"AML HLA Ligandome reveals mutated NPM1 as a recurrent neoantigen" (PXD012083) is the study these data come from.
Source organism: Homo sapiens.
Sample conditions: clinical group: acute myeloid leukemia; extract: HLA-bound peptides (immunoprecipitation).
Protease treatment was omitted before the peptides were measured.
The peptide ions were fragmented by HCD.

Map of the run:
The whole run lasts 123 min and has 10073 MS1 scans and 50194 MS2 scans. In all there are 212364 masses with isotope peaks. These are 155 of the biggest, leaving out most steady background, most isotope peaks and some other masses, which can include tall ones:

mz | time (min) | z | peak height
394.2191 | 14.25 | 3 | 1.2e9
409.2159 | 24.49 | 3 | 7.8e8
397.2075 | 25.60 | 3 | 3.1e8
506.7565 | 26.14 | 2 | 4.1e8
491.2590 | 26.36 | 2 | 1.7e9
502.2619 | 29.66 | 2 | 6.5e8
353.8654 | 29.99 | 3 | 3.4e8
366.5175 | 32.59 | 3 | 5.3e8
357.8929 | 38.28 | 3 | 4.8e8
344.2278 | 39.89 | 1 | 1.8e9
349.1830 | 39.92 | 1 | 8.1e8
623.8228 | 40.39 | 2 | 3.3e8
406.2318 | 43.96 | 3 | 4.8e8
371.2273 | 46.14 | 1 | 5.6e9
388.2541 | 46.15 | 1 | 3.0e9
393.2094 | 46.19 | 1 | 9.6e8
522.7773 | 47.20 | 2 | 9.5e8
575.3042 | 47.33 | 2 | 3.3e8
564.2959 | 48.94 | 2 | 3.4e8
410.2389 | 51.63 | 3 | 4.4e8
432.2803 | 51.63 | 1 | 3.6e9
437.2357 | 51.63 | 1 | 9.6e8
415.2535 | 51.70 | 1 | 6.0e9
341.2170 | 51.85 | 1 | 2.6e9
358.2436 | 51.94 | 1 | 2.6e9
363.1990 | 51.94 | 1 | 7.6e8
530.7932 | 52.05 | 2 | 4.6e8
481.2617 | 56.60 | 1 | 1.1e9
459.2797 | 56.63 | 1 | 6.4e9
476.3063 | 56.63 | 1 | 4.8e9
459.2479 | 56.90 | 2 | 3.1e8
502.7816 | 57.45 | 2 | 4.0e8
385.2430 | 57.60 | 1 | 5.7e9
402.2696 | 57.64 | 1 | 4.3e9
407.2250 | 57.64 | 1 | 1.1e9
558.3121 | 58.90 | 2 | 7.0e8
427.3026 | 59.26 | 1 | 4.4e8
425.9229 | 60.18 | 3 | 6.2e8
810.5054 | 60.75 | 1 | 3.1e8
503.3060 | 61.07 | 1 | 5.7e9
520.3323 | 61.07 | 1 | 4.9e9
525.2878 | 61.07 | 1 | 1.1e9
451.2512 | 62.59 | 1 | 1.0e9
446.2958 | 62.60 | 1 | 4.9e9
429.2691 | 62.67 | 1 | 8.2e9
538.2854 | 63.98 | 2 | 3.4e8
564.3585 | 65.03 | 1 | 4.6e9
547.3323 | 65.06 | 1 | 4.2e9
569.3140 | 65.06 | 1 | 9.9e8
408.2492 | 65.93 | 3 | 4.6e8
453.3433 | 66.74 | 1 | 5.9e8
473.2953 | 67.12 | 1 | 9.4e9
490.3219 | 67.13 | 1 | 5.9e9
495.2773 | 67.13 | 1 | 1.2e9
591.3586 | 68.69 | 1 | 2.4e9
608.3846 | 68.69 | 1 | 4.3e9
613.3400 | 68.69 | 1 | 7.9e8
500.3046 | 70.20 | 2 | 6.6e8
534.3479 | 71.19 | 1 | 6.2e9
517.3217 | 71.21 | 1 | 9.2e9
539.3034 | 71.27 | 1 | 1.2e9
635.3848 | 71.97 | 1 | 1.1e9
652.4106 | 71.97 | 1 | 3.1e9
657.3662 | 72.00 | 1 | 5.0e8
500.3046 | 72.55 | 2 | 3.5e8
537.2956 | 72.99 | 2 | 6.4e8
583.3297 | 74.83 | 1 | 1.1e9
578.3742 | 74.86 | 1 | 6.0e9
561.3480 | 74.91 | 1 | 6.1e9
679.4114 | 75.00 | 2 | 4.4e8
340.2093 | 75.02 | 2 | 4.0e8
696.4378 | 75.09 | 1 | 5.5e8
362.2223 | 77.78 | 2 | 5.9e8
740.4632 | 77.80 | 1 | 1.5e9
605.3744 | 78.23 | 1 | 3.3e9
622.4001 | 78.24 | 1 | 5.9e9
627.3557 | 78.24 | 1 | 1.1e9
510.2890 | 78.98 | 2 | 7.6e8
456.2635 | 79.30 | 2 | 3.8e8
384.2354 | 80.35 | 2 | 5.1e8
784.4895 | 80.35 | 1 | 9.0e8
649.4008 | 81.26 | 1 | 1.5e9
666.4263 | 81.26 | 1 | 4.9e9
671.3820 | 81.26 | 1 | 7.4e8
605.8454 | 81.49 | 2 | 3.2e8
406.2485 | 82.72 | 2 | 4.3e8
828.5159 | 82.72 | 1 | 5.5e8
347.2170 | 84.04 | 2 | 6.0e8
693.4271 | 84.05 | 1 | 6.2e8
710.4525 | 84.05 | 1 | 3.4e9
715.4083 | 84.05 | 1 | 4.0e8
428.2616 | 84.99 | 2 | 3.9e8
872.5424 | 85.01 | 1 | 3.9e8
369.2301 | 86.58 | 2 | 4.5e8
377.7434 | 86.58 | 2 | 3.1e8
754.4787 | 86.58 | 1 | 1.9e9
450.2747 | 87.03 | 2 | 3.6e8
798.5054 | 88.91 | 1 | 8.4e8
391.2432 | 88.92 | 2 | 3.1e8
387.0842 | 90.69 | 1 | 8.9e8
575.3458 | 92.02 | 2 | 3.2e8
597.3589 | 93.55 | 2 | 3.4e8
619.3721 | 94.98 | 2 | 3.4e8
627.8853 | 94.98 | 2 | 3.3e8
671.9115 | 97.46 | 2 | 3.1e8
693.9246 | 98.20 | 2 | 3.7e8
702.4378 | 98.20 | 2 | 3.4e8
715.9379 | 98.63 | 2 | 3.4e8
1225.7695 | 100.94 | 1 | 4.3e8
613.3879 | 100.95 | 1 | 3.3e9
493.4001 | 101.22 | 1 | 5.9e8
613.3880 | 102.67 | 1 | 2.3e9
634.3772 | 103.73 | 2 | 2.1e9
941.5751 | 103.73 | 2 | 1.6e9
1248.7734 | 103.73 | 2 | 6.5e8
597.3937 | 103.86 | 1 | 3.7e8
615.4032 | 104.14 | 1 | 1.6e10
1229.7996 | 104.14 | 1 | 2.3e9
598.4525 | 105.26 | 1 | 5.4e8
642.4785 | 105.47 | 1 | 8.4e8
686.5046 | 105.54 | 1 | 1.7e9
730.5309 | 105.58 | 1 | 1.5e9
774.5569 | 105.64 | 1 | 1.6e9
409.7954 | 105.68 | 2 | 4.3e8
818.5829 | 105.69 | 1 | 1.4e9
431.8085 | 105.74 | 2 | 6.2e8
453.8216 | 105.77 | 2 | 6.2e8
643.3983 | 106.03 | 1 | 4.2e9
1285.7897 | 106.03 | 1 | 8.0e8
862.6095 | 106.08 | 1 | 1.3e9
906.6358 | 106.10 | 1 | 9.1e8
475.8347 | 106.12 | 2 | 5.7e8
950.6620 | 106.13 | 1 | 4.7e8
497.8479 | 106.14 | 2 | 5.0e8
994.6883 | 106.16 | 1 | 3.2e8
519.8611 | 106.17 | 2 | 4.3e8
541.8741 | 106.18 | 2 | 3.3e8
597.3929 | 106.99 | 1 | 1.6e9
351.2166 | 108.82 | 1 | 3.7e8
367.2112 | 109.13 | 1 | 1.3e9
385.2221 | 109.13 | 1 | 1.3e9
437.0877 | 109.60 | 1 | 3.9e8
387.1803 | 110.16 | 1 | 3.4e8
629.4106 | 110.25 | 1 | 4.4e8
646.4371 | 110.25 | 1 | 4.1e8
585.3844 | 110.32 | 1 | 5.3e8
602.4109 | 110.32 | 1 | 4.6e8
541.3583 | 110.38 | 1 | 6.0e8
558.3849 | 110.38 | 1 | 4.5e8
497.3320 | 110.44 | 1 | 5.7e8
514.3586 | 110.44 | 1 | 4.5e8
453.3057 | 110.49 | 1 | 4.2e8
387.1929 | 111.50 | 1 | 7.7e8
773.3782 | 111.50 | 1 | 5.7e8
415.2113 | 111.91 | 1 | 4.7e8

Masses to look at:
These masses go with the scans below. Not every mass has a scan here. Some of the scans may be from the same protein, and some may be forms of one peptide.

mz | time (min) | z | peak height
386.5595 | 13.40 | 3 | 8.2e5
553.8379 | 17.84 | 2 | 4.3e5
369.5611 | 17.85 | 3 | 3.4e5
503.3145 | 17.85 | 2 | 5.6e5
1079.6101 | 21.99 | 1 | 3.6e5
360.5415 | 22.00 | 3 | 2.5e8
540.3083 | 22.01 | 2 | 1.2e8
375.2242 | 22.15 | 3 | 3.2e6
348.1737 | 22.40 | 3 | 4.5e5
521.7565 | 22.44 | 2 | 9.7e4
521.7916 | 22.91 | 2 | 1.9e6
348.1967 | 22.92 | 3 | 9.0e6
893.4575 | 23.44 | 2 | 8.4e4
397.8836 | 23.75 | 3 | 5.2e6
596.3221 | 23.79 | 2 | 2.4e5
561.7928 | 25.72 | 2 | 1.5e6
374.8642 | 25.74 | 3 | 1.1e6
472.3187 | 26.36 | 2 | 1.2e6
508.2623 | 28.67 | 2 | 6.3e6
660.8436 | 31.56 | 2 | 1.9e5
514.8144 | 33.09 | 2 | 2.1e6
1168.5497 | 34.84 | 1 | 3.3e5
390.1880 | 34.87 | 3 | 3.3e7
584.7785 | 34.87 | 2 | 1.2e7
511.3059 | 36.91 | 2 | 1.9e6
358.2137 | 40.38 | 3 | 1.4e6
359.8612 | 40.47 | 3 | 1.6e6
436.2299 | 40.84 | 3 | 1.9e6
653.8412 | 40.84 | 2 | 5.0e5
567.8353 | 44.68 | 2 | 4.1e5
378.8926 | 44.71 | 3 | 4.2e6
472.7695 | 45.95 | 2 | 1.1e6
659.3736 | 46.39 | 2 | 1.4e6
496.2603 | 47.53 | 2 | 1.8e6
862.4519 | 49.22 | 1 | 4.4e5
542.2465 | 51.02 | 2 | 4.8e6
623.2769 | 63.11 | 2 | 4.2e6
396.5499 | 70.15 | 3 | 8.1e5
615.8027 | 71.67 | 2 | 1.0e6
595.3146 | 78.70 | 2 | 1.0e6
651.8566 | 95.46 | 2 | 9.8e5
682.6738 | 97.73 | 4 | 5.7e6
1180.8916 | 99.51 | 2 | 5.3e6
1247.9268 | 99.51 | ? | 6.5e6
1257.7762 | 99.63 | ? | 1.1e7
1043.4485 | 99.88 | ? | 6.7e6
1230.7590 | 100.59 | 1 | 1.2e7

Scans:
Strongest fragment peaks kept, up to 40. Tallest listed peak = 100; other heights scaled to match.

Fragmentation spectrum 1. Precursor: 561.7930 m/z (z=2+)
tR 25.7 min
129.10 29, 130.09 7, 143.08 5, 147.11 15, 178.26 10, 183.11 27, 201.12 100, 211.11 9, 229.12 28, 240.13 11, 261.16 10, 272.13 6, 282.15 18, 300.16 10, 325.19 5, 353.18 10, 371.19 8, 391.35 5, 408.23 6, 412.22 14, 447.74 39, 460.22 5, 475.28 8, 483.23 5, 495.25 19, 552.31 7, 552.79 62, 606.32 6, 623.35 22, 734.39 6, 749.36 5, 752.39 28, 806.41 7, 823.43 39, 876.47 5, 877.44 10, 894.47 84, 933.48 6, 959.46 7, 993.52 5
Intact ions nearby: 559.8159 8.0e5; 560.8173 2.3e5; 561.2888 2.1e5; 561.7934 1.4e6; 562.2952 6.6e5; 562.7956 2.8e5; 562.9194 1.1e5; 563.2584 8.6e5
Explained peaks: 147.11 is y1 +K; 261.16 is y2 +N; 408.23 is y3 +F; 495.25 is y4 +S; 623.35 is y5 +K; 752.39 is y6 +E; 823.43 is y7 +A; 412.22 is y7(2+); 894.47 is y8 +A; 447.74 is y8(2+); 229.12 is b2 +EV; 300.16 is b3 +A; 371.19 is b4 +A; 129.10 is y1-H2O; 130.09 is y1-NH3; 606.32 is y5-NH3; 734.39 is y6-H2O; 806.41 is y7-NH3; 876.47 is y8-H2O; 877.44 is y8-NH3; 211.11 is b2-H2O; 282.15 is b3-H2O; 353.18 is b4-H2O; 959.46 is b9-NH3; 201.12 is a2; 552.79 is prec-H2O(2+); 143.08 is internal AA; 272.13 is internal AAE
Top hit: EVAAEKSFNK (confidence 99%)
Source protein: Pre-mRNA-splicing factor RBM22 (RBM22, Q9NW64)

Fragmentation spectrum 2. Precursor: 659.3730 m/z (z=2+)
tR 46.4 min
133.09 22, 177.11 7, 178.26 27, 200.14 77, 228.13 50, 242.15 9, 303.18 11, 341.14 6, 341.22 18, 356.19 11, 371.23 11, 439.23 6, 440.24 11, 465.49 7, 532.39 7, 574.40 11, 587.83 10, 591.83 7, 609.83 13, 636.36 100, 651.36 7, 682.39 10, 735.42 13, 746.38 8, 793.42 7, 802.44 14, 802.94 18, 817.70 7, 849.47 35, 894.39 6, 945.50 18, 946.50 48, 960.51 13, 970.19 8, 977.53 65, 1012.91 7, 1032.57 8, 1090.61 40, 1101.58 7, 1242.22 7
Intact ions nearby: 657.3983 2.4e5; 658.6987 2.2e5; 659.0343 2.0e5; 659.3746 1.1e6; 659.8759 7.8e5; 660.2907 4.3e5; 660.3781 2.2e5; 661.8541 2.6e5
Explained peaks: 303.18 is y2 +QR; 440.24 is y3 +H; 636.36 is y5 +PV; 735.42 is y6 +V; 849.47 is y7 +N; 977.53 is y8 +Q; 1090.61 is y9 +I; 228.13 is b2 +NI; 341.22 is b3 +I; 682.39 is b6 +QNV; 960.51 is y8-NH3; 200.14 is a2; 242.15 is internal IQ; 356.19 is internal IQN; 439.23 is internal QNVP
Top hit: NIIQNVPVHQR (confidence 99%)
Source protein: Protein furry homolog-like (FRYL, O94915)

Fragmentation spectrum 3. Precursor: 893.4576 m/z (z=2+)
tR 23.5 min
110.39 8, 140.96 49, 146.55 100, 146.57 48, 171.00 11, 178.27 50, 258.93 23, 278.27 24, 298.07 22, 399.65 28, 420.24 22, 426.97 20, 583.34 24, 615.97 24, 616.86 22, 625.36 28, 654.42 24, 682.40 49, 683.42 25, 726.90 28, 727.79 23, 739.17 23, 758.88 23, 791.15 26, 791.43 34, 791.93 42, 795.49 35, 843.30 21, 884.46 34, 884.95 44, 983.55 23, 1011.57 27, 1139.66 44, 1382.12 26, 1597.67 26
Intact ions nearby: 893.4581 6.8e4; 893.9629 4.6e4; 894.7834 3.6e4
Explained peaks: 583.34 is b5; 682.40 is b6 +V; 795.49 is b7 +L; 1011.57 is b9 +SE; 1139.66 is b10 +K; 726.90 is b13(2+) +QNA; 791.43 is b14(2+) +E; 625.36 is b11-H2O(2+); 884.46 is prec-H2O(2+); 884.95 is prec-NH3(2+); 791.93 is b14(2+)+i
Top hit: RSNPKVLSEKQNAEGE (confidence 90%)
Source protein: rRNA-processing protein UTP23 homolog (UTP23, Q9BRU9)

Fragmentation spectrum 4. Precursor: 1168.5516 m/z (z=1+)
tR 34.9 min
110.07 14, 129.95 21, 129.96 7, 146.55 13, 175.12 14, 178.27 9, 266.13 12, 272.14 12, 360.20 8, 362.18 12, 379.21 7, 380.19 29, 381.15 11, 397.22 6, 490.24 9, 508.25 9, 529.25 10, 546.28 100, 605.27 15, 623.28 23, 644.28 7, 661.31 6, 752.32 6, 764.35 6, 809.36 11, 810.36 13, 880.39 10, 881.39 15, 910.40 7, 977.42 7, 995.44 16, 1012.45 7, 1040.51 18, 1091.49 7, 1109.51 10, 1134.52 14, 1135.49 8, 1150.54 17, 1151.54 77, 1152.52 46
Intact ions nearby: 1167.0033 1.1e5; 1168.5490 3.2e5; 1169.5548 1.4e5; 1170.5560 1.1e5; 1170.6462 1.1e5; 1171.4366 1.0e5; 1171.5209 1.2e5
Explained peaks: 175.12 is y1 +R; 360.20 is y3 +AN; 546.28 is y4 +W; 661.31 is y5 +D; 380.19 is b3 +EIH; 508.25 is b4 +Q; 623.28 is b5 +D; 809.36 is b6 +W; 880.39 is b7 +A; 529.25 is y4-NH3; 644.28 is y5-NH3; 490.24 is b4-H2O; 605.27 is b5-H2O; 977.42 is b8-NH3; 1150.54 is prec-H2O; 266.13 is internal HQ; 379.21 is internal IHQ; 381.15 is internal HQD; 110.07 is Imm-H
Top hit: EIHQDWANR (confidence 99%)
Source protein: Protein BRICK1 (BRK1, Q8WUW1)

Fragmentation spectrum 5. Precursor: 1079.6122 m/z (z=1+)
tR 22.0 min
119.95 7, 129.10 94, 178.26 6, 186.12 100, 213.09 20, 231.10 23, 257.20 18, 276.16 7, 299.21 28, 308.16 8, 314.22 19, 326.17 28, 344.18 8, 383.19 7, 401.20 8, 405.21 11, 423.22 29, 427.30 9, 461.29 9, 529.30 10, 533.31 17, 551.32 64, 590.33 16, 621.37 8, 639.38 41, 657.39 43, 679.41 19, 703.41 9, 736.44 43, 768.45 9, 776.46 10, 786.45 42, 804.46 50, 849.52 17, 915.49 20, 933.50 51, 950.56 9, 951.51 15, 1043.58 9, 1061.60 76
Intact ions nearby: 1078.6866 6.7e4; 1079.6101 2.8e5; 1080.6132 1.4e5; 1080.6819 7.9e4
Explained peaks: 276.16 is y2 +EK; 423.22 is y3 +F; 551.32 is y4 +K; 679.41 is y5 +K; 736.44 is y6 +G; 849.52 is y7 +I; 950.56 is y8 +T; 231.10 is b2 +ET; 344.18 is b3 +I; 401.20 is b4 +G; 529.30 is b5 +K; 657.39 is b6 +K; 804.46 is b7 +F; 933.50 is b8 +E; 129.10 is y1-H2O; 405.21 is y3-H2O; 533.31 is y4-H2O; 383.19 is b4-H2O; 639.38 is b6-H2O; 786.45 is b7-H2O; 915.49 is b8-H2O; 1061.60 is prec-H2O; 186.12 is internal GK; 257.20 is internal KK; 299.21 is internal IGK; 314.22 is internal GKK; 427.30 is internal IGKK; 461.29 is internal GKKF
Top hit: ETIGKKFEK (confidence 99%)
Source protein: X-ray repair cross-complementing protein 5 (XRCC5, P13010)

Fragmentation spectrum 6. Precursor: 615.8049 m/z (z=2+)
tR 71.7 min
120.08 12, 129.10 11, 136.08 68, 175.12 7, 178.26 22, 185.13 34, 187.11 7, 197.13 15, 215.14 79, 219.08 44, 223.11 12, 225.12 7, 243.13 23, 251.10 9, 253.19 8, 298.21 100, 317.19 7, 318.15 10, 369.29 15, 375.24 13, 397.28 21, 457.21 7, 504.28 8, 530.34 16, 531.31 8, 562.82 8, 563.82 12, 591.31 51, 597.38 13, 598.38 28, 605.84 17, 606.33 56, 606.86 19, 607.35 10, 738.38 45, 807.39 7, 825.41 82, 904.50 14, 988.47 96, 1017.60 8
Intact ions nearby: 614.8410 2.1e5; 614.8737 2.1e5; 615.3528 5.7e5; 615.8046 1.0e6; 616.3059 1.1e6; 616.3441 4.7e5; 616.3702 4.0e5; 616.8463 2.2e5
Explained peaks: 175.12 is y1 +R; 375.24 is y3 +SL; 504.28 is y4 +E; 591.31 is y5 +S; 738.38 is y6 +F; 825.41 is y7 +S; 988.47 is y8 +Y; 243.13 is b2 +EI; 807.39 is y7-H2O; 225.12 is b2-H2O; 215.14 is a2; 223.11 is internal YS-CO; 251.10 is internal YS; 120.08 is Imm-F; 136.08 is Imm-Y
Top hit: EIYSFSESLR (confidence 99%)
Source protein: X-ray repair cross-complementing protein 5 (XRCC5, P13010)

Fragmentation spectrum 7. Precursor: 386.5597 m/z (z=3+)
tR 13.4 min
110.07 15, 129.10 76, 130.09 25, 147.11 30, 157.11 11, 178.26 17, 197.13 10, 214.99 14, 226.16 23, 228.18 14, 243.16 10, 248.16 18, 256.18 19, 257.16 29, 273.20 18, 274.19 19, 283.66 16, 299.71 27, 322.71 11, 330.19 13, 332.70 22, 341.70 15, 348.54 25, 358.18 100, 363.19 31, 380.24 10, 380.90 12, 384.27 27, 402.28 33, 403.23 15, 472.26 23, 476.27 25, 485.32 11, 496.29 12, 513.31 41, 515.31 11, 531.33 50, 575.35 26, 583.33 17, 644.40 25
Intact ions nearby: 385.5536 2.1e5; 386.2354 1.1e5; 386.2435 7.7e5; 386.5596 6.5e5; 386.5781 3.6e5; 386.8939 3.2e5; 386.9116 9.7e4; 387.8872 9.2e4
Explained peaks: 147.11 is y1 +K; 363.19 is y3 +SE; 476.27 is y4 +L; 575.35 is y5 +V; 358.18 is b3 +RSN; 583.33 is b5 +PK; 341.70 is b6(2+) +V; 129.10 is y1-H2O; 130.09 is y1-NH3; 283.66 is b5-NH3(2+); 332.70 is b6-H2O(2+); 330.19 is a3
Top hit: RSNPKVLSEK (confidence 99%)
Source protein: rRNA-processing protein UTP23 homolog (UTP23, Q9BRU9)
Probably mixed in: RVKELEVRK (3+, m/z 386.24): 256.18 is b2; 384.27 is b3; 402.28 is y3; 513.31 is b4; 531.33 is y4; 644.40 is y5

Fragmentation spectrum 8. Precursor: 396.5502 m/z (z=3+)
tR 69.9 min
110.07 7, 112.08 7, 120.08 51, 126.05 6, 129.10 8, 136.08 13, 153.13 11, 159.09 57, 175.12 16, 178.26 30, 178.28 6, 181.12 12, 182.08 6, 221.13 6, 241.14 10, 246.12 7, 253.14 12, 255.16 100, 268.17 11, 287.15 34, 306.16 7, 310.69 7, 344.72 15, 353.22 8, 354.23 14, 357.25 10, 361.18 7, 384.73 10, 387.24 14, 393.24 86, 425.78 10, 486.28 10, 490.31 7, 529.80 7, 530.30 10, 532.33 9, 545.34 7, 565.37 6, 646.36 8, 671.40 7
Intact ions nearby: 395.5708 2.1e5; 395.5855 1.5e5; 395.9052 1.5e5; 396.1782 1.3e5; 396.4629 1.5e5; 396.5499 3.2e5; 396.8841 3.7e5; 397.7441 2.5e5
Explained peaks: 175.12 is y1 +R; 306.16 is y2 +M; 532.33 is y4 +II; 344.72 is y5(2+) +R; 393.24 is y6(2+) +P; 486.28 is y7(2+) +W; 529.80 is y8(2+) +S; 671.40 is y5-NH3; 384.73 is y6-NH3(2+); 159.09 is Imm-W
Top hit: ESWPRIIMR (confidence 99%)
Source protein: Large ribosomal subunit protein bL21m (MRPL21, Q7Z2W9)

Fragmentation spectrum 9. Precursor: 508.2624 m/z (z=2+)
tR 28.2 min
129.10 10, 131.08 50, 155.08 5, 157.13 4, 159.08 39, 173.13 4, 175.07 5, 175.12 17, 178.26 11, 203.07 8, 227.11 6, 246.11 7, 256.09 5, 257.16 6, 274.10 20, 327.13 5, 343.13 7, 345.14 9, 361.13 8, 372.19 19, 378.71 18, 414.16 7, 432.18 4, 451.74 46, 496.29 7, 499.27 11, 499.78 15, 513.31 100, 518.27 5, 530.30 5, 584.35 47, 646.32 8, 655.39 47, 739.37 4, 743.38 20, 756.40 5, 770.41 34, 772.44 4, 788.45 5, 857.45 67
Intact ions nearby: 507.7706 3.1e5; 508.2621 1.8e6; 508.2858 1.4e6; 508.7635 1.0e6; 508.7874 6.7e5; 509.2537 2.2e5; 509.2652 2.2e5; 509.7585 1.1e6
Explained peaks: 175.12 is y1 +R; 513.31 is y4 +PLQ; 584.35 is y5 +A; 655.39 is y6 +A; 770.41 is y7 +D; 857.45 is y8 +S; 159.08 is b2 +SA; 246.11 is b3 +S; 361.13 is b4 +D; 432.18 is b5 +A; 496.29 is y4-NH3; 343.13 is b4-H2O; 414.16 is b5-H2O; 131.08 is a2; 175.07 is internal SD-CO; 203.07 is internal SD; 256.09 is internal ASD-H2O; 274.10 is internal ASD; 345.14 is internal ASDA
Top hit: SASDAAPLQR (confidence 99%)
Source protein: TBC1 domain family member 22A (TBC1D22A, Q8WUA7)

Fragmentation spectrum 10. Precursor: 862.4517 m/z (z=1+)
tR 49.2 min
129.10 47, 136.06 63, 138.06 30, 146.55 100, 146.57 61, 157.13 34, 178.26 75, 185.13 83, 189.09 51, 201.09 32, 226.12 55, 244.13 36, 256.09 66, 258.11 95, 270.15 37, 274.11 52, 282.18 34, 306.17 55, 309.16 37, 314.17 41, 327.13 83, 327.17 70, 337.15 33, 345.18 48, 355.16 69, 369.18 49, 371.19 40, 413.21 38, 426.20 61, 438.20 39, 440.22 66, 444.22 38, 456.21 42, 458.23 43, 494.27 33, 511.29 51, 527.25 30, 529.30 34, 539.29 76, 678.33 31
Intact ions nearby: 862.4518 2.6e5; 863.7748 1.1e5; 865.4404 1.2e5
Explained peaks: 306.17 is y3 +TSV; 678.33 is y7; 185.13 is b2 +LA; 314.17 is b3 +E; 371.19 is b4 +G; 458.23 is b5 +S; 440.22 is b5-H2O; 539.29 is b6-H2O; 157.13 is a2; 226.12 is internal GSV-H2O; 244.13 is internal GSV; 256.09 is internal EGS-H2O; 258.11 is internal AEG; 274.11 is internal EGS; 345.18 is internal GSVT
Top hit: LAEGSVTSV (confidence 99%)
Source protein: X-ray repair cross-complementing protein 5 (XRCC5, P13010)

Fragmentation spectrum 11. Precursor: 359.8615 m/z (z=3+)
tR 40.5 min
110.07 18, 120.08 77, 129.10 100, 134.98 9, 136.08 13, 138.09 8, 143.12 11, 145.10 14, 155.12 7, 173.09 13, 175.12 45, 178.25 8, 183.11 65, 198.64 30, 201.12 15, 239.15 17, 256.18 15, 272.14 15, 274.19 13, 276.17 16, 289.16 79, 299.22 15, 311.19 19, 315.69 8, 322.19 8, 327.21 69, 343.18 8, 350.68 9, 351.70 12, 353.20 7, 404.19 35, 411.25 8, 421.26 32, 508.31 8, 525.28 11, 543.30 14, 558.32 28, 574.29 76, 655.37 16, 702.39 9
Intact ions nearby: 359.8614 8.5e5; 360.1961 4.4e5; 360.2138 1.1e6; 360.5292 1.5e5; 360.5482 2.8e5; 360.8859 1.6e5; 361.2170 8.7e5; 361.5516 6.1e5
Explained peaks: 175.12 is y1 +R; 289.16 is y2 +N; 404.19 is y3 +D; 574.29 is y5 +GI; 702.39 is y6 +K; 351.70 is y6(2+); 272.14 is y2-NH3; 343.18 is y6-NH3(2+); 543.30 is b5-H2O; 201.12 is a2; 120.08 is Imm-F
Top hit: EVFKGIDNR (confidence 99%)
Source protein: Serine/threonine-protein kinase 24 (STK24, Q9Y6E0) (or a close relative)
Probably mixed in: VRAPPHVRF (3+, m/z 360.21): 256.18 is b2; 322.19 is y2; 327.21 is b3; 421.26 is y3; 558.32 is y4; 655.37 is y5

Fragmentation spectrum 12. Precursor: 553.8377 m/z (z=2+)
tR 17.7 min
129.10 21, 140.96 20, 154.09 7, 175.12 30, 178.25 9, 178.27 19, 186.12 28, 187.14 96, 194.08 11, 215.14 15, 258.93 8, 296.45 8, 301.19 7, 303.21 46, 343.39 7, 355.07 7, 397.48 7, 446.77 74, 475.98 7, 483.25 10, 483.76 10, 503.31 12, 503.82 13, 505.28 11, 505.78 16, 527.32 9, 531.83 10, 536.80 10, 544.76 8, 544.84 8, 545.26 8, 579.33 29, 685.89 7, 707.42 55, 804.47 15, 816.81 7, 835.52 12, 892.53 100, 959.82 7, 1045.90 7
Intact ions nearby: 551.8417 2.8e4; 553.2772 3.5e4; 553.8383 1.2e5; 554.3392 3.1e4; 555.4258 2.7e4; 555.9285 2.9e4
Explained peaks: 175.12 is y1 +R; 303.21 is y2 +K; 579.33 is y4 +FE; 707.42 is y5 +K; 835.52 is y6 +K; 892.53 is y7 +G; 446.77 is y7(2+); 503.31 is y8(2+) +I; 215.14 is b2 +TI; 804.47 is b7; 187.14 is a2; 186.12 is internal GK; 503.82 is y8(2+)+i
Top hit: TIGKKFEKR (confidence 99%)
Source protein: X-ray repair cross-complementing protein 5 (XRCC5, P13010)

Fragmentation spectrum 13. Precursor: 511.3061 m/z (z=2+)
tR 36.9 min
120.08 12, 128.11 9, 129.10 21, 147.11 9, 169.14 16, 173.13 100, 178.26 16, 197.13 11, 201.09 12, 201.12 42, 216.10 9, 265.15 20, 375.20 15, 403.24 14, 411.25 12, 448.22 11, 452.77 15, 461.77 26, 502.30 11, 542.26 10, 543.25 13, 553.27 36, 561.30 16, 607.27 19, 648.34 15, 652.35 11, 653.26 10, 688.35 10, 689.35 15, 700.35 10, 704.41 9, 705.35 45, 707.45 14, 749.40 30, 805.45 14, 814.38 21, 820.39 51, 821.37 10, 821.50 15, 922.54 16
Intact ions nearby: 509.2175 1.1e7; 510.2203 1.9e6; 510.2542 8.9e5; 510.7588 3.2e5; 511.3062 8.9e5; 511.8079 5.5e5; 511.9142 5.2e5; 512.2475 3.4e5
Explained peaks: 265.15 is y2 +FV; 707.45 is y6; 821.50 is y7 +N; 411.25 is y7(2+); 922.54 is y8 +T; 461.77 is y8(2+); 201.12 is b2 +VT; 452.77 is b8(2+); 173.13 is a2; 502.30 is prec-H2O(2+); 120.08 is Imm-F
Top hit: VTNSKVKFV (confidence 99%)
Source protein: Trafficking protein particle complex subunit 2-like protein (TRAPPC2L, Q9UL33)

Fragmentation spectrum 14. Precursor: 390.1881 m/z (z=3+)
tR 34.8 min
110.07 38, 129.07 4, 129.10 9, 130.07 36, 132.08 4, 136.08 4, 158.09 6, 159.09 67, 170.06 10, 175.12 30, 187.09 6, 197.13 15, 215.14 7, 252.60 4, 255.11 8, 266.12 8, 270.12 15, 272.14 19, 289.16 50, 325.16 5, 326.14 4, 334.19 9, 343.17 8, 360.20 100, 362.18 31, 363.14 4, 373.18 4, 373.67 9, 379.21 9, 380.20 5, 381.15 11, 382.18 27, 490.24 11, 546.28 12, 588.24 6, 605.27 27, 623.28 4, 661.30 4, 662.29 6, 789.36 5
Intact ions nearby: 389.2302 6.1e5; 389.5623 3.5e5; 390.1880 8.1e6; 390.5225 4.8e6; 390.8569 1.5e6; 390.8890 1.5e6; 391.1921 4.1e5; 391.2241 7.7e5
The same neutral mass as scan 4, in a different charge state and at about the same time. Recurring here: that scan's b3, b5, y1, y3, y4 and y5.
Explained peaks: 175.12 is y1 +R; 289.16 is y2 +N; 360.20 is y3 +A; 546.28 is y4 +W; 661.30 is y5 +D; 789.36 is y6 +Q; 380.20 is b3 +EIH; 623.28 is b5 +QD; 158.09 is y1-NH3; 272.14 is y2-NH3; 343.17 is y3-NH3; 362.18 is b3-H2O; 490.24 is b4-H2O; 605.27 is b5-H2O; 215.14 is a2; 266.12 is internal HQ; 379.21 is internal IHQ; 381.15 is internal HQD; 110.07 is Imm-H; 159.09 is Imm-W
Top hit: EIHQDWANR (confidence 99%)
Source protein: Protein BRICK1 (BRK1, Q8WUW1)

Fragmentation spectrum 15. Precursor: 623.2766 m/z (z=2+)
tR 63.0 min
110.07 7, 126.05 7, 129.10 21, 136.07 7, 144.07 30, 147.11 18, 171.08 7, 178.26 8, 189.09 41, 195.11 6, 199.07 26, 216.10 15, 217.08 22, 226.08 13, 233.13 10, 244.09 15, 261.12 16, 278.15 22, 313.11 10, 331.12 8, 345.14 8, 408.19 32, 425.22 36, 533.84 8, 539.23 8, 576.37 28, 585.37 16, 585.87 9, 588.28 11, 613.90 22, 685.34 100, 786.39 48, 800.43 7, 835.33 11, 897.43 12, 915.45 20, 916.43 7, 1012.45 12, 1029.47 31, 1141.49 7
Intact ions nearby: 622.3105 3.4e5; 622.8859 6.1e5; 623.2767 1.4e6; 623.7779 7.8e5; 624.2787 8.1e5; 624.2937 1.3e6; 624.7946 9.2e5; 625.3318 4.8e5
Explained peaks: 147.11 is y1 +K; 278.15 is y2 +M; 425.22 is y3 +F; 588.28 is y4 +Y; 685.34 is y5 +P; 786.39 is y6 +T; 1029.47 is y8 +NE; 217.08 is b2 +DT; 331.12 is b3 +N; 129.10 is y1-H2O; 261.12 is y2-NH3; 408.19 is y3-NH3; 1012.45 is y8-NH3; 199.07 is b2-H2O; 313.11 is b3-H2O; 189.09 is a2; 216.10 is internal TN; 226.08 is internal NE-H2O; 244.09 is internal NE; 345.14 is internal TNE; 539.23 is internal PYFM; 136.07 is Imm-Y
Top hit: DTNETPYFMK (confidence 99%)
Source protein: X-ray repair cross-complementing protein 5 (XRCC5, P13010)

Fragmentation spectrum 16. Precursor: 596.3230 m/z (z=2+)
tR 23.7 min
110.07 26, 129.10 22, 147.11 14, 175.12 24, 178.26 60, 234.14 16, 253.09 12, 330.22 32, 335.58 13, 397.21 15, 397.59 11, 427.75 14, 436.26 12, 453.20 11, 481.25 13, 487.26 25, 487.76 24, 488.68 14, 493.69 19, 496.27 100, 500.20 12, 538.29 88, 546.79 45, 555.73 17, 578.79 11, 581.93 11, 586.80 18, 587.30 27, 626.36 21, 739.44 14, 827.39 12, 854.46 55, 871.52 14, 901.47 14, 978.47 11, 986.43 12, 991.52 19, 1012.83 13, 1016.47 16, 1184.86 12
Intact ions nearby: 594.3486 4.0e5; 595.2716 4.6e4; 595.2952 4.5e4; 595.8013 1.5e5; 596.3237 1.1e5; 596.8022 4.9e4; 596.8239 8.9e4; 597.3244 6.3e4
Explained peaks: 147.11 is y1 +K; 234.14 is y2 +S; 397.21 is y3 +Y; 739.44 is y6 +ITK; 854.46 is y7 +D; 991.52 is y8 +H; 496.27 is y8(2+); 546.79 is y9(2+) +T; 453.20 is b4; 129.10 is y1-H2O; 487.26 is y8-H2O(2+); 253.09 is internal HD; 110.07 is Imm-H
Top hit: VTHDITKYSK (confidence 99%)
Source protein: Catalase (CAT, P04040)

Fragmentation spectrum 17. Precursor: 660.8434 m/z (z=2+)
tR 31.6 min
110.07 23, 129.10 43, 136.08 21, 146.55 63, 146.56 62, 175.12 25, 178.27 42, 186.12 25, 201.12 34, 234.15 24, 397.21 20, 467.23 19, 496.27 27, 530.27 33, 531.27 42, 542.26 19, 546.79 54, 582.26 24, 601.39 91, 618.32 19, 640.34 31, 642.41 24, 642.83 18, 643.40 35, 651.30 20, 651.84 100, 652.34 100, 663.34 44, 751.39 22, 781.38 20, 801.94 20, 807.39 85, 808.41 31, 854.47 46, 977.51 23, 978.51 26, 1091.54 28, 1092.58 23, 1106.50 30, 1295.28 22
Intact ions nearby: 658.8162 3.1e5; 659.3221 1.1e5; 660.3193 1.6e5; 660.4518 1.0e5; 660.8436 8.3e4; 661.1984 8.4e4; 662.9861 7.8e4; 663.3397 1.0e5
Against scan 16, this peptide measures about 129.04 Da heavier. Shared peaks include scan 16's y2, y3, y7, y8(2+) and y9(2+). Shifted by that mass: that scan's b4 to 582.26 (b5 here).
Explained peaks: 234.15 is y2 +SK; 397.21 is y3 +Y; 854.47 is y7; 496.27 is y8(2+) +H; 1092.58 is y9 +T; 546.79 is y9(2+); 467.23 is b4; 582.26 is b5 +D; 129.10 is y1-H2O; 201.12 is a2; 651.84 is prec-H2O(2+); 652.34 is prec-NH3(2+); 110.07 is Imm-H; 136.08 is Imm-Y
Top hit: EVTHDITKYSK (confidence 99%)
Source protein: Catalase (CAT, P04040)

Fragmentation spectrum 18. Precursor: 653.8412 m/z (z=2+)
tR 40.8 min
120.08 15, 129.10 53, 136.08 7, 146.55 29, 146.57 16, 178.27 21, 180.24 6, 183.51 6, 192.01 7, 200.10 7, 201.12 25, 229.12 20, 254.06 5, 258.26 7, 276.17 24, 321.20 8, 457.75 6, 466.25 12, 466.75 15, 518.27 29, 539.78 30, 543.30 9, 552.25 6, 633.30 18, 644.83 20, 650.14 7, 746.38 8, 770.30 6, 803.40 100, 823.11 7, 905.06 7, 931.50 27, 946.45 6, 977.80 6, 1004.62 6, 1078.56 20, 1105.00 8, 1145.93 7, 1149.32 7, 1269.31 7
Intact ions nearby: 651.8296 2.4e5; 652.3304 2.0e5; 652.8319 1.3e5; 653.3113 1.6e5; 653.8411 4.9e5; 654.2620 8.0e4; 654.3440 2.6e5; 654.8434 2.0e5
Against scan 11, the neutral mass is about 229.11 Da heavier. Shifted by that mass, divided by the ion's charge: scan 11's y2 to 518.27 (y4 here), y3 to 633.30 (y5 here), y5 to 803.40 (y7 here), y6 to 931.50 (y8 here), y6(2+) to 466.25 (y8(2+) here).
Explained peaks: 518.27 is y4; 633.30 is y5 +D; 746.38 is y6 +I; 803.40 is y7 +G; 931.50 is y8 +K; 466.25 is y8(2+); 1078.56 is y9 +F; 539.78 is y9(2+); 229.12 is b2 +EV; 457.75 is y8-NH3(2+); 543.30 is b5-H2O; 201.12 is a2; 644.83 is prec-H2O(2+); 276.17 is internal FK; 120.08 is Imm-F
Top hit: EVFKGIDNRTQ (confidence 99%)
Source protein: Serine/threonine-protein kinase 24 (STK24, Q9Y6E0) (or a close relative)

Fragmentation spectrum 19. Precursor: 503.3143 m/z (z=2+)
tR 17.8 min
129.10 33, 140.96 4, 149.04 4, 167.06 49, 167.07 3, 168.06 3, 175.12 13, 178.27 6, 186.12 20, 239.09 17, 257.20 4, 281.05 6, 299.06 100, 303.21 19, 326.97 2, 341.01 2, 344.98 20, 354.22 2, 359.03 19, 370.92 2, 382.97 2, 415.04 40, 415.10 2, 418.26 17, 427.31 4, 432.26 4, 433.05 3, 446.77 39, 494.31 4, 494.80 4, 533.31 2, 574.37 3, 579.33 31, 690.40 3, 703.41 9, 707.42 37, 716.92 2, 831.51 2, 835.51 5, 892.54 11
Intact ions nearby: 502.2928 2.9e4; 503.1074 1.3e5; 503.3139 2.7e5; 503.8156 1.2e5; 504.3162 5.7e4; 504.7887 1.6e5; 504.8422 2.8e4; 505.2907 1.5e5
Against scan 12, the neutral mass is about 101.05 Da lighter. Recurring here: that scan's y1, y2, y4, y5, y6, y7 and y7(2+). Moved by the same mass: that scan's b7 to 703.41 (b6 here).
Explained peaks: 175.12 is y1 +R; 303.21 is y2 +K; 432.26 is y3 +E; 579.33 is y4 +F; 707.42 is y5 +K; 354.22 is y5(2+); 835.51 is y6 +K; 418.26 is y6(2+); 892.54 is y7 +G; 446.77 is y7(2+); 427.31 is b4; 574.37 is b5 +F; 703.41 is b6 +E; 831.51 is b7 +K; 690.40 is y5-NH3; 494.31 is prec-H2O(2+); 494.80 is prec-NH3(2+); 533.31 is internal KKFE
Top hit: IGKKFEKR (confidence 99%)
Source protein: X-ray repair cross-complementing protein 5 (XRCC5, P13010)

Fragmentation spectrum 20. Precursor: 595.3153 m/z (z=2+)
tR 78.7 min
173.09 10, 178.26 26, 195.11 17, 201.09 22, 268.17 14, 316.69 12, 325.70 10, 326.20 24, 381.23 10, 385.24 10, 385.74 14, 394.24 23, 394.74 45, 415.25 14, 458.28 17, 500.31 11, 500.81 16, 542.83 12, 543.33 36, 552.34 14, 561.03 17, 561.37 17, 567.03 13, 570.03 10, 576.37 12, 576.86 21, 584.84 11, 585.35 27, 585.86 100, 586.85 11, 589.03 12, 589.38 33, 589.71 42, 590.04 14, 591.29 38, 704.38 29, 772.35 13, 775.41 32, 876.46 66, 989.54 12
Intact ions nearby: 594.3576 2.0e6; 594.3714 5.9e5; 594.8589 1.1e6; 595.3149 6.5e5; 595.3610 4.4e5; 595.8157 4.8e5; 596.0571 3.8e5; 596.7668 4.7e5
Explained peaks: 591.29 is y4; 704.38 is y5 +I; 775.41 is y6 +A; 876.46 is y7 +T; 989.54 is y8 +I; 201.09 is b2 +EA; 173.09 is a2
Top hit: EAITAIWETR (confidence 99%)
Source protein: Uridine diphosphate glucose pyrophosphatase NUDT22 (NUDT22, Q9BRQ3)

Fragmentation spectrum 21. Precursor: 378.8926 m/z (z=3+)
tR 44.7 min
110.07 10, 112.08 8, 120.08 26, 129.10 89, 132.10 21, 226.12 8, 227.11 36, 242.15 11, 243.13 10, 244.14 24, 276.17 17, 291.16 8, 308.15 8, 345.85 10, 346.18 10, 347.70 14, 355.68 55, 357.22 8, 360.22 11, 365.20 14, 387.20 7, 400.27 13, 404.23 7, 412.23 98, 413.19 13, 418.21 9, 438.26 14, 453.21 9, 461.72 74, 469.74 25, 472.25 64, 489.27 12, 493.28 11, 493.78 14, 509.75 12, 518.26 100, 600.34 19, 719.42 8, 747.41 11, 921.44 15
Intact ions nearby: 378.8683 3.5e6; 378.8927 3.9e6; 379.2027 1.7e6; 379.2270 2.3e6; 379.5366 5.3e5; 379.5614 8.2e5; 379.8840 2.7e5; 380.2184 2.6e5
Explained peaks: 132.10 is y1 +L; 244.14 is b2 +SR; 357.22 is b3 +L; 472.25 is b4 +D; 600.34 is b5 +K; 747.41 is b6 +F; 438.26 is b7(2+) +K; 242.15 is y2-H2O; 243.13 is y2-NH3; 227.11 is b2-NH3; 365.20 is b6-H2O(2+); 493.28 is b8-H2O(2+); 493.78 is b8-NH3(2+); 719.42 is a6; 404.23 is internal FKQ; 120.08 is Imm-F
Top hit: SRLDKFKQL (confidence 99%)
Source protein: TBC1 domain family member 22A (TBC1D22A, Q8WUA7)

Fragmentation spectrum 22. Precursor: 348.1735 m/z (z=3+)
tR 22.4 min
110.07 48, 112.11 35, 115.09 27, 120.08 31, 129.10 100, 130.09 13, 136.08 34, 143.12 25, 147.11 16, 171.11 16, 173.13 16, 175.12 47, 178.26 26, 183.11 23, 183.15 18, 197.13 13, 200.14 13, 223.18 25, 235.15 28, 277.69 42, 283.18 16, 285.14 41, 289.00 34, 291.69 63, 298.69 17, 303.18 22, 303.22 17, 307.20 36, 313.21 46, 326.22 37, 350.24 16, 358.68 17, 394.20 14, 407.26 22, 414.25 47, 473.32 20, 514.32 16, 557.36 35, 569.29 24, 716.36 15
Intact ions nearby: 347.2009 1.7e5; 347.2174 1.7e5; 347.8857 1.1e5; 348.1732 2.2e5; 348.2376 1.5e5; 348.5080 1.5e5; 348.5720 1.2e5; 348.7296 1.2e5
Explained peaks: 175.12 is y1 +R; 303.18 is y2 +Q; 569.29 is y4 +HE; 285.14 is y4(2+); 716.36 is y5 +F; 358.68 is y5(2+); 394.20 is y6(2+) +A; 110.07 is Imm-H; 120.08 is Imm-F
Top hit: SPAAFHEQR (confidence 99%)
Source protein: Myocardin-related transcription factor A (MRTFA, Q969V6)

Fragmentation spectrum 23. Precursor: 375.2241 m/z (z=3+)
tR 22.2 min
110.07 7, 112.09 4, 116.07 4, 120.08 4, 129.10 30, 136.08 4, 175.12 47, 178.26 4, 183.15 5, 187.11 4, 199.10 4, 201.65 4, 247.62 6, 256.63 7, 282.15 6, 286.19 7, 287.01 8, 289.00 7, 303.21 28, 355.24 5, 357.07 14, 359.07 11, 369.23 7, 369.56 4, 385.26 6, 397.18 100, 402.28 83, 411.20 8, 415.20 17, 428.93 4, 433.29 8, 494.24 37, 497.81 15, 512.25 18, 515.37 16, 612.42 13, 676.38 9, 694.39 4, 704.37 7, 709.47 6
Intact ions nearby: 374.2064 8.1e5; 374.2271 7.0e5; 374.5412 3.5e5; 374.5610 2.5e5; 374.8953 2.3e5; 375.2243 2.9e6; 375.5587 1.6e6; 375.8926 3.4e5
Explained peaks: 175.12 is y1 +R; 303.21 is y2 +K; 402.28 is y3 +V; 201.65 is y3(2+); 515.37 is y4 +I; 612.42 is y5 +P; 709.47 is y6 +P; 355.24 is y6(2+); 433.29 is y7(2+) +R; 497.81 is y8(2+) +E; 415.20 is b3 +EER; 512.25 is b4 +P; 256.63 is b4(2+); 286.19 is y2-NH3; 385.26 is y3-NH3; 397.18 is b3-H2O; 199.10 is b3-H2O(2+); 494.24 is b4-H2O; 247.62 is b4-H2O(2+); 704.37 is b6-H2O; 112.09 is Imm-R-NH3
Top hit: EERPPIVKR (confidence 99%)
Source protein: Transforming growth factor-beta receptor-associated protein 1 (TGFBRAP1, Q8WUH2)

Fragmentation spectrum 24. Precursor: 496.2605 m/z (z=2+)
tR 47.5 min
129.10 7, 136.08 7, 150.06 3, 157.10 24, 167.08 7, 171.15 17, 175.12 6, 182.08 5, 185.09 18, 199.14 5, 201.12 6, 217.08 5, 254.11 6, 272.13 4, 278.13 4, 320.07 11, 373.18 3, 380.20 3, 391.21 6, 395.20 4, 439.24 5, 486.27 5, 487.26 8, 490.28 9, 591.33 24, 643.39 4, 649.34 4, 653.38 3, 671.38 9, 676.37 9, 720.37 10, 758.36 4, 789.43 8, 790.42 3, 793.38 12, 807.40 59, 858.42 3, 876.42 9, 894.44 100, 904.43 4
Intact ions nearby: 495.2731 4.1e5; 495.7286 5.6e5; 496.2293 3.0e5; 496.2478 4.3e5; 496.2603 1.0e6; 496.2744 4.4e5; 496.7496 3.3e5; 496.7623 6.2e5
Explained peaks: 150.06 is y1 +M; 793.38 is y7; 199.14 is b2 +VV; 171.15 is a2; 487.26 is prec-H2O(2+)
Top hit: VVDEKISAM (confidence 75%)
Source protein: Trafficking protein particle complex subunit 2-like protein (TRAPPC2L, Q9UL33), if the peptide is right

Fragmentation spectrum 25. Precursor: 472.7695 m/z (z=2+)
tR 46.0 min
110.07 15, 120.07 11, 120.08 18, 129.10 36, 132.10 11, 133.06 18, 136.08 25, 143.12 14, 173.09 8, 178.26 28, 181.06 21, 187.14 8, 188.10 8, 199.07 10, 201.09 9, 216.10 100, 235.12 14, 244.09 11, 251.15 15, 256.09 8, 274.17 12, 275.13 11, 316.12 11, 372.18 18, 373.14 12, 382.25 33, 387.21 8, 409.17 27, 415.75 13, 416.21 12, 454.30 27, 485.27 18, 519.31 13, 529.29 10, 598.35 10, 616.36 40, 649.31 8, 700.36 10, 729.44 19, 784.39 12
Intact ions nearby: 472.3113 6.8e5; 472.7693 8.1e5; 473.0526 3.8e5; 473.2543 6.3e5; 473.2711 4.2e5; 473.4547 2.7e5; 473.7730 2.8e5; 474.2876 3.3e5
Explained peaks: 132.10 is y1 +L; 382.25 is y3 +HI; 519.31 is y4 +H; 616.36 is y5 +P; 729.44 is y6 +L; 216.10 is b2 +SQ; 700.36 is b6; 199.07 is b2-NH3; 188.10 is a2; 372.18 is internal PHH; 485.27 is internal LPHH; 110.07 is Imm-H
Top hit: SQLPHHIL (confidence 99%)
Source protein: Eukaryotic elongation factor 2 kinase (EEF2K, O00418)

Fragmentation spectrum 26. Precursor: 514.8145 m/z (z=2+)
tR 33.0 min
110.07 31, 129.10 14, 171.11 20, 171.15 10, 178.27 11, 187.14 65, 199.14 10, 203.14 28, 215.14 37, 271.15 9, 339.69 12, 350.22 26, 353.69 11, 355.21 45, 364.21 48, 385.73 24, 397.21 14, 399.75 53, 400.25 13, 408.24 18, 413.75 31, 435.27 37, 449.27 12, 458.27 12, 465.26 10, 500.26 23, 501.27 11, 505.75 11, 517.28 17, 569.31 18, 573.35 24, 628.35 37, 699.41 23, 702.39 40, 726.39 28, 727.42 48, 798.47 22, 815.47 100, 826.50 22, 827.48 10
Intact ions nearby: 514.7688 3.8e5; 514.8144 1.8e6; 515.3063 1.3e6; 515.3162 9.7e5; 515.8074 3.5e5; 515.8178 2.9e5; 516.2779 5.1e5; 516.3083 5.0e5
Explained peaks: 203.14 is y2 +AI; 271.15 is b2 +NR; 500.26 is b4 +TQ; 628.35 is b5 +K; 727.42 is b6 +V; 364.21 is b6(2+); 826.50 is b7 +V; 413.75 is b7(2+); 449.27 is b8(2+) +A; 355.21 is b6-H2O(2+)
Top hit: NRTQKVVAI (confidence 99%)
Source protein: Serine/threonine-protein kinase 24 (STK24, Q9Y6E0)

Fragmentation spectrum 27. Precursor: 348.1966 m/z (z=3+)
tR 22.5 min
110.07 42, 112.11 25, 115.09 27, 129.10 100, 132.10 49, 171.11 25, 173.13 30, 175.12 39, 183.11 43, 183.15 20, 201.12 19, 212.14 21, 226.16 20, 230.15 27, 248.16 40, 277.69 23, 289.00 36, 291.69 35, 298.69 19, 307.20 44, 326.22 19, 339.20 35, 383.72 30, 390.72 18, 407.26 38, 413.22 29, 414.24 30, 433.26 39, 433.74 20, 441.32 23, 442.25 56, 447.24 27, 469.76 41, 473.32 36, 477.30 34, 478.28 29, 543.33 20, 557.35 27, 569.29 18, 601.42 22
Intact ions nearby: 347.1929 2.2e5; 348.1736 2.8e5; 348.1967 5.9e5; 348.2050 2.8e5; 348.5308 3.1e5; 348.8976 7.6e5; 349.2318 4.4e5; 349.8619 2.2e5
Explained peaks: 132.10 is y1 +L; 543.33 is y5; 414.24 is y7(2+) +RQ; 478.28 is y8(2+) +Q; 469.76 is y8-NH3(2+); 447.24 is b8-H2O(2+)
Top hit: SQRQGRPTL (confidence 98%)
Source protein: TBC1 domain family member 22A (TBC1D22A, Q8WUA7)

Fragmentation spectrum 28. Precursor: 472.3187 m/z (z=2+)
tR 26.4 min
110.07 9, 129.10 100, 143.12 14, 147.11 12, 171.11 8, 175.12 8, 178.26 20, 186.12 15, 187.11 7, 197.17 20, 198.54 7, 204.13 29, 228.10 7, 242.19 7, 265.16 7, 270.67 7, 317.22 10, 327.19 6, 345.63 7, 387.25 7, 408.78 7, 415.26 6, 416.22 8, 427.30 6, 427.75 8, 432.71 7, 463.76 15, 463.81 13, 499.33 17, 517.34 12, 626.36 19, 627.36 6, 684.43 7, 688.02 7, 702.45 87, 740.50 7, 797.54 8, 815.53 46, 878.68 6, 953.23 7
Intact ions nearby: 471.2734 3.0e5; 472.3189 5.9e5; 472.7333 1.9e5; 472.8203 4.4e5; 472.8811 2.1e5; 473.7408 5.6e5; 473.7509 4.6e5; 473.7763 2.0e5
Explained peaks: 147.11 is y1 +K; 204.13 is y2 +G; 317.22 is y3 +L; 517.34 is y5 +SI; 702.45 is y7 +GK; 815.53 is y8 +I; 242.19 is b2 +KI; 427.30 is b4 +GK; 740.50 is b7 +SIL; 797.54 is b8 +G; 129.10 is y1-H2O; 186.12 is y2-H2O; 187.11 is y2-NH3; 499.33 is y5-H2O; 143.12 is internal IG-CO; 171.11 is internal IG
Top hit: KIGKSILGK (confidence 99%)
Source protein: Eukaryotic elongation factor 2 kinase (EEF2K, O00418)

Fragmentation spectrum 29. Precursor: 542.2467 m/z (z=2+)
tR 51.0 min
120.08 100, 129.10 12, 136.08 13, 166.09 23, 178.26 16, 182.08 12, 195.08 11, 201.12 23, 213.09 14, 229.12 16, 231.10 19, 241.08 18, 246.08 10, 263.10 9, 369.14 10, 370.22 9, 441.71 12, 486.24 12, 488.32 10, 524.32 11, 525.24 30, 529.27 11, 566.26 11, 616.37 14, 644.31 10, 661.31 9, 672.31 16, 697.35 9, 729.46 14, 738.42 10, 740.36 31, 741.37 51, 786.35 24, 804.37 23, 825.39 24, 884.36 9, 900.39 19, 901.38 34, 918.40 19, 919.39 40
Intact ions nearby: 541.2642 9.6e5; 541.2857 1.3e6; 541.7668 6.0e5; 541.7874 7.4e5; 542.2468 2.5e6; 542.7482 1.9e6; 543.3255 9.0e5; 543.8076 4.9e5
Explained peaks: 166.09 is y1 +F; 697.35 is y5; 825.39 is y6 +Q; 804.37 is b6; 918.40 is b7 +N; 263.10 is y2-NH3; 241.08 is b2-H2O; 369.14 is b3-H2O; 525.24 is b4-H2O; 672.31 is b5-H2O; 786.35 is b6-H2O; 900.39 is b7-H2O; 901.38 is b7-NH3; 231.10 is a2; 120.08 is Imm-F
Top hit: EEQRFNNF (confidence 99%)
Source protein: X-ray repair cross-complementing protein 5 (XRCC5, P13010)

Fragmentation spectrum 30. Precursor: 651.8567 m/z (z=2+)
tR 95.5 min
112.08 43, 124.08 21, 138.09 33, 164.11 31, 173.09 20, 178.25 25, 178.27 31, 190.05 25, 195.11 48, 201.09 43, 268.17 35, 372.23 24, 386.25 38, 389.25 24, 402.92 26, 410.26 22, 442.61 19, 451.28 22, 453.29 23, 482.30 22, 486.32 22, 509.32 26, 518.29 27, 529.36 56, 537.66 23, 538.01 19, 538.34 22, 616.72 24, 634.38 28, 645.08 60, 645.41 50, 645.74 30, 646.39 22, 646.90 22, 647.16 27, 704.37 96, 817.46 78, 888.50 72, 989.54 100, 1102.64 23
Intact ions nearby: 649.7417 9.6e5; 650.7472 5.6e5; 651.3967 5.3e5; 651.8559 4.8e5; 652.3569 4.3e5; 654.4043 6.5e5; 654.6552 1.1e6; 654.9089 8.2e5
Relative to scan 20, the neutral mass is about 113.08 Da heavier. Recurring here: that scan's b2. Shifted by that mass: scan 20's y4 to 704.37 (y5 here), y5 to 817.46 (y6 here), y6 to 888.50 (y7 here), y7 to 989.54 (y8 here).
Explained peaks: 389.25 is y3 +TRL; 518.29 is y4 +E; 704.37 is y5 +W; 817.46 is y6 +I; 888.50 is y7 +A; 989.54 is y8 +T; 201.09 is b2 +EA; 372.23 is y3-NH3; 173.09 is a2
Top hit: EAITAIWETRL (confidence 99%)
Source protein: Uridine diphosphate glucose pyrophosphatase NUDT22 (NUDT22, Q9BRQ3)

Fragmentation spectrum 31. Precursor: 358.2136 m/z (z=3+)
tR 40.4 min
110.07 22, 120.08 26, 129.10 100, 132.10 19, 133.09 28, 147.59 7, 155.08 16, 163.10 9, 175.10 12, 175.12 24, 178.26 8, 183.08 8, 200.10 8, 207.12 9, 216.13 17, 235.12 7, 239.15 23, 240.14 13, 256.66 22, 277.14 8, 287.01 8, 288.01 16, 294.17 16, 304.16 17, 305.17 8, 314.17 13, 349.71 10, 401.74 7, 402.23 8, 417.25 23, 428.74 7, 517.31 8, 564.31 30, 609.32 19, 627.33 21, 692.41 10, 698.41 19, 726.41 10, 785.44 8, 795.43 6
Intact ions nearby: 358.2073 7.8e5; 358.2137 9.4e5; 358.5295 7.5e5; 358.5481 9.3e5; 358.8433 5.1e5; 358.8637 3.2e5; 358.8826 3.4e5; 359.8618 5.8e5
Explained peaks: 132.10 is y1 +L; 294.17 is b2 +HR; 147.59 is b2(2+); 627.33 is b5 +FVS; 314.17 is b5(2+); 726.41 is b6 +V; 277.14 is b2-NH3; 609.32 is b5-H2O; 305.17 is b5-H2O(2+); 795.43 is b7-H2O; 698.41 is a6; 110.07 is Imm-H; 120.08 is Imm-F
Top hit: HRFVSVSKL (confidence 99%)
Source protein: Protein YIF1A (YIF1A, O95070)

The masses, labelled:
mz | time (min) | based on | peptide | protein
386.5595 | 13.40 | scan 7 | RSNPKVLSEK | UTP23
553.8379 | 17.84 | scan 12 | TIGKKFEKR | XRCC5
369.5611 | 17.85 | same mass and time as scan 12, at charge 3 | TIGKKFEKR | XRCC5
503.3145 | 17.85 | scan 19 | IGKKFEKR | XRCC5
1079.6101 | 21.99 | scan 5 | ETIGKKFEK | XRCC5
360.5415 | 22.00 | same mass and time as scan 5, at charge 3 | ETIGKKFEK | XRCC5
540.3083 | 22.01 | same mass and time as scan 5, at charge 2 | ETIGKKFEK | XRCC5
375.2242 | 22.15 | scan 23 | EERPPIVKR | TGFBRAP1
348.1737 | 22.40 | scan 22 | SPAAFHEQR | MRTFA
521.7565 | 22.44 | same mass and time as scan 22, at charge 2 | SPAAFHEQR | MRTFA
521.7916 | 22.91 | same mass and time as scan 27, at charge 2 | SQRQGRPTL | TBC1D22A
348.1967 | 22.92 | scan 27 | SQRQGRPTL | TBC1D22A
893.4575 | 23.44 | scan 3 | RSNPKVLSEKQNAEGE | UTP23
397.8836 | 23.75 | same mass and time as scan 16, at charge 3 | VTHDITKYSK | CAT
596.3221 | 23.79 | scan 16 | VTHDITKYSK | CAT
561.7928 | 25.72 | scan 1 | EVAAEKSFNK | RBM22
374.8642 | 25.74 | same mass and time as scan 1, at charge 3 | EVAAEKSFNK | RBM22
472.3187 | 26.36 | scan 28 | KIGKSILGK | EEF2K
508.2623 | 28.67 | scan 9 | SASDAAPLQR | TBC1D22A
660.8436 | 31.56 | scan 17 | EVTHDITKYSK | CAT
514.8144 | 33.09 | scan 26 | NRTQKVVAI | STK24
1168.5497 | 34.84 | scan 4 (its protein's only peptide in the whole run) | EIHQDWANR | BRK1 (rests on one peptide)
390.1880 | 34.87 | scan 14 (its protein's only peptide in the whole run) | EIHQDWANR | BRK1 (rests on one peptide)
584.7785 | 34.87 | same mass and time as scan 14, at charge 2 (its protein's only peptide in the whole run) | EIHQDWANR | BRK1 (rests on one peptide)
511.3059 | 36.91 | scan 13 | VTNSKVKFV | TRAPPC2L
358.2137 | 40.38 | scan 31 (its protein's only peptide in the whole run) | HRFVSVSKL | YIF1A (rests on one peptide)
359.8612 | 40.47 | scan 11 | EVFKGIDNR | STK24 (or a close relative)
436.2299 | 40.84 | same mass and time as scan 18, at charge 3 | EVFKGIDNRTQ | STK24 (or a close relative)
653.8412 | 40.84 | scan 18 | EVFKGIDNRTQ | STK24 (or a close relative)
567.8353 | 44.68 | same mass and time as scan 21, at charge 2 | SRLDKFKQL | TBC1D22A
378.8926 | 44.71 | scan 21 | SRLDKFKQL | TBC1D22A
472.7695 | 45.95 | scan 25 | SQLPHHIL | EEF2K
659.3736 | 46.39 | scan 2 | NIIQNVPVHQR | FRYL
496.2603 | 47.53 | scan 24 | VVDEKISAM (uncertain) | TRAPPC2L, if the peptide is right
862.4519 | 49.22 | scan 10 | LAEGSVTSV | XRCC5
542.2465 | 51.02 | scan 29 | EEQRFNNF | XRCC5
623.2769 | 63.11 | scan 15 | DTNETPYFMK | XRCC5
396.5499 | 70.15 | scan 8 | ESWPRIIMR | MRPL21
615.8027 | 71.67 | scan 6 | EIYSFSESLR | XRCC5
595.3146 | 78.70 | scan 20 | EAITAIWETR | NUDT22
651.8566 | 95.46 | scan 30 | EAITAIWETRL | NUDT22
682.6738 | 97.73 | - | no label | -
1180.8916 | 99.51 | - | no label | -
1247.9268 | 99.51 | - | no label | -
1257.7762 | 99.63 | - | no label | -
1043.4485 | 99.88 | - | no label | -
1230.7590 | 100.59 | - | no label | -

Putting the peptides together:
- Scans 3 and 7: 2 peptides of rRNA-processing protein UTP23 homolog (UTP23, Q9BRU9). These scans cover residues 234-249 of its 249 residues.
- Scans 5, 6, 10, 12, 15, 19 and 29: 7 peptides of X-ray repair cross-complementing protein 5 (XRCC5, P13010). These scans cover residues 121-130, 223-232, 581-589, 625-634 and 651-658 of its 732 residues.
- Scans 9, 21 and 27: 3 peptides of TBC1 domain family member 22A (TBC1D22A, Q8WUA7). These scans cover residues 106-114, 155-164 and 196-204 of its 517 residues.
- Scans 11, 18 and 26: 3 peptides of Serine/threonine-protein kinase 24 (STK24, Q9Y6E0). These scans cover residues 49-64 of its 443 residues. 2 of the peptides could also come from a close relative.
- Scans 16 and 17: 2 peptides of Catalase (CAT, P04040). These scans cover residues 86-96 of its 527 residues.
- Scans 20 and 30: 2 peptides of Uridine diphosphate glucose pyrophosphatase NUDT22 (NUDT22, Q9BRQ3). These scans cover residues 39-49 of its 303 residues.
- Scans 25 and 28: 2 peptides of Eukaryotic elongation factor 2 kinase (EEF2K, O00418). These scans cover residues 517-525 and 575-582 of its 725 residues.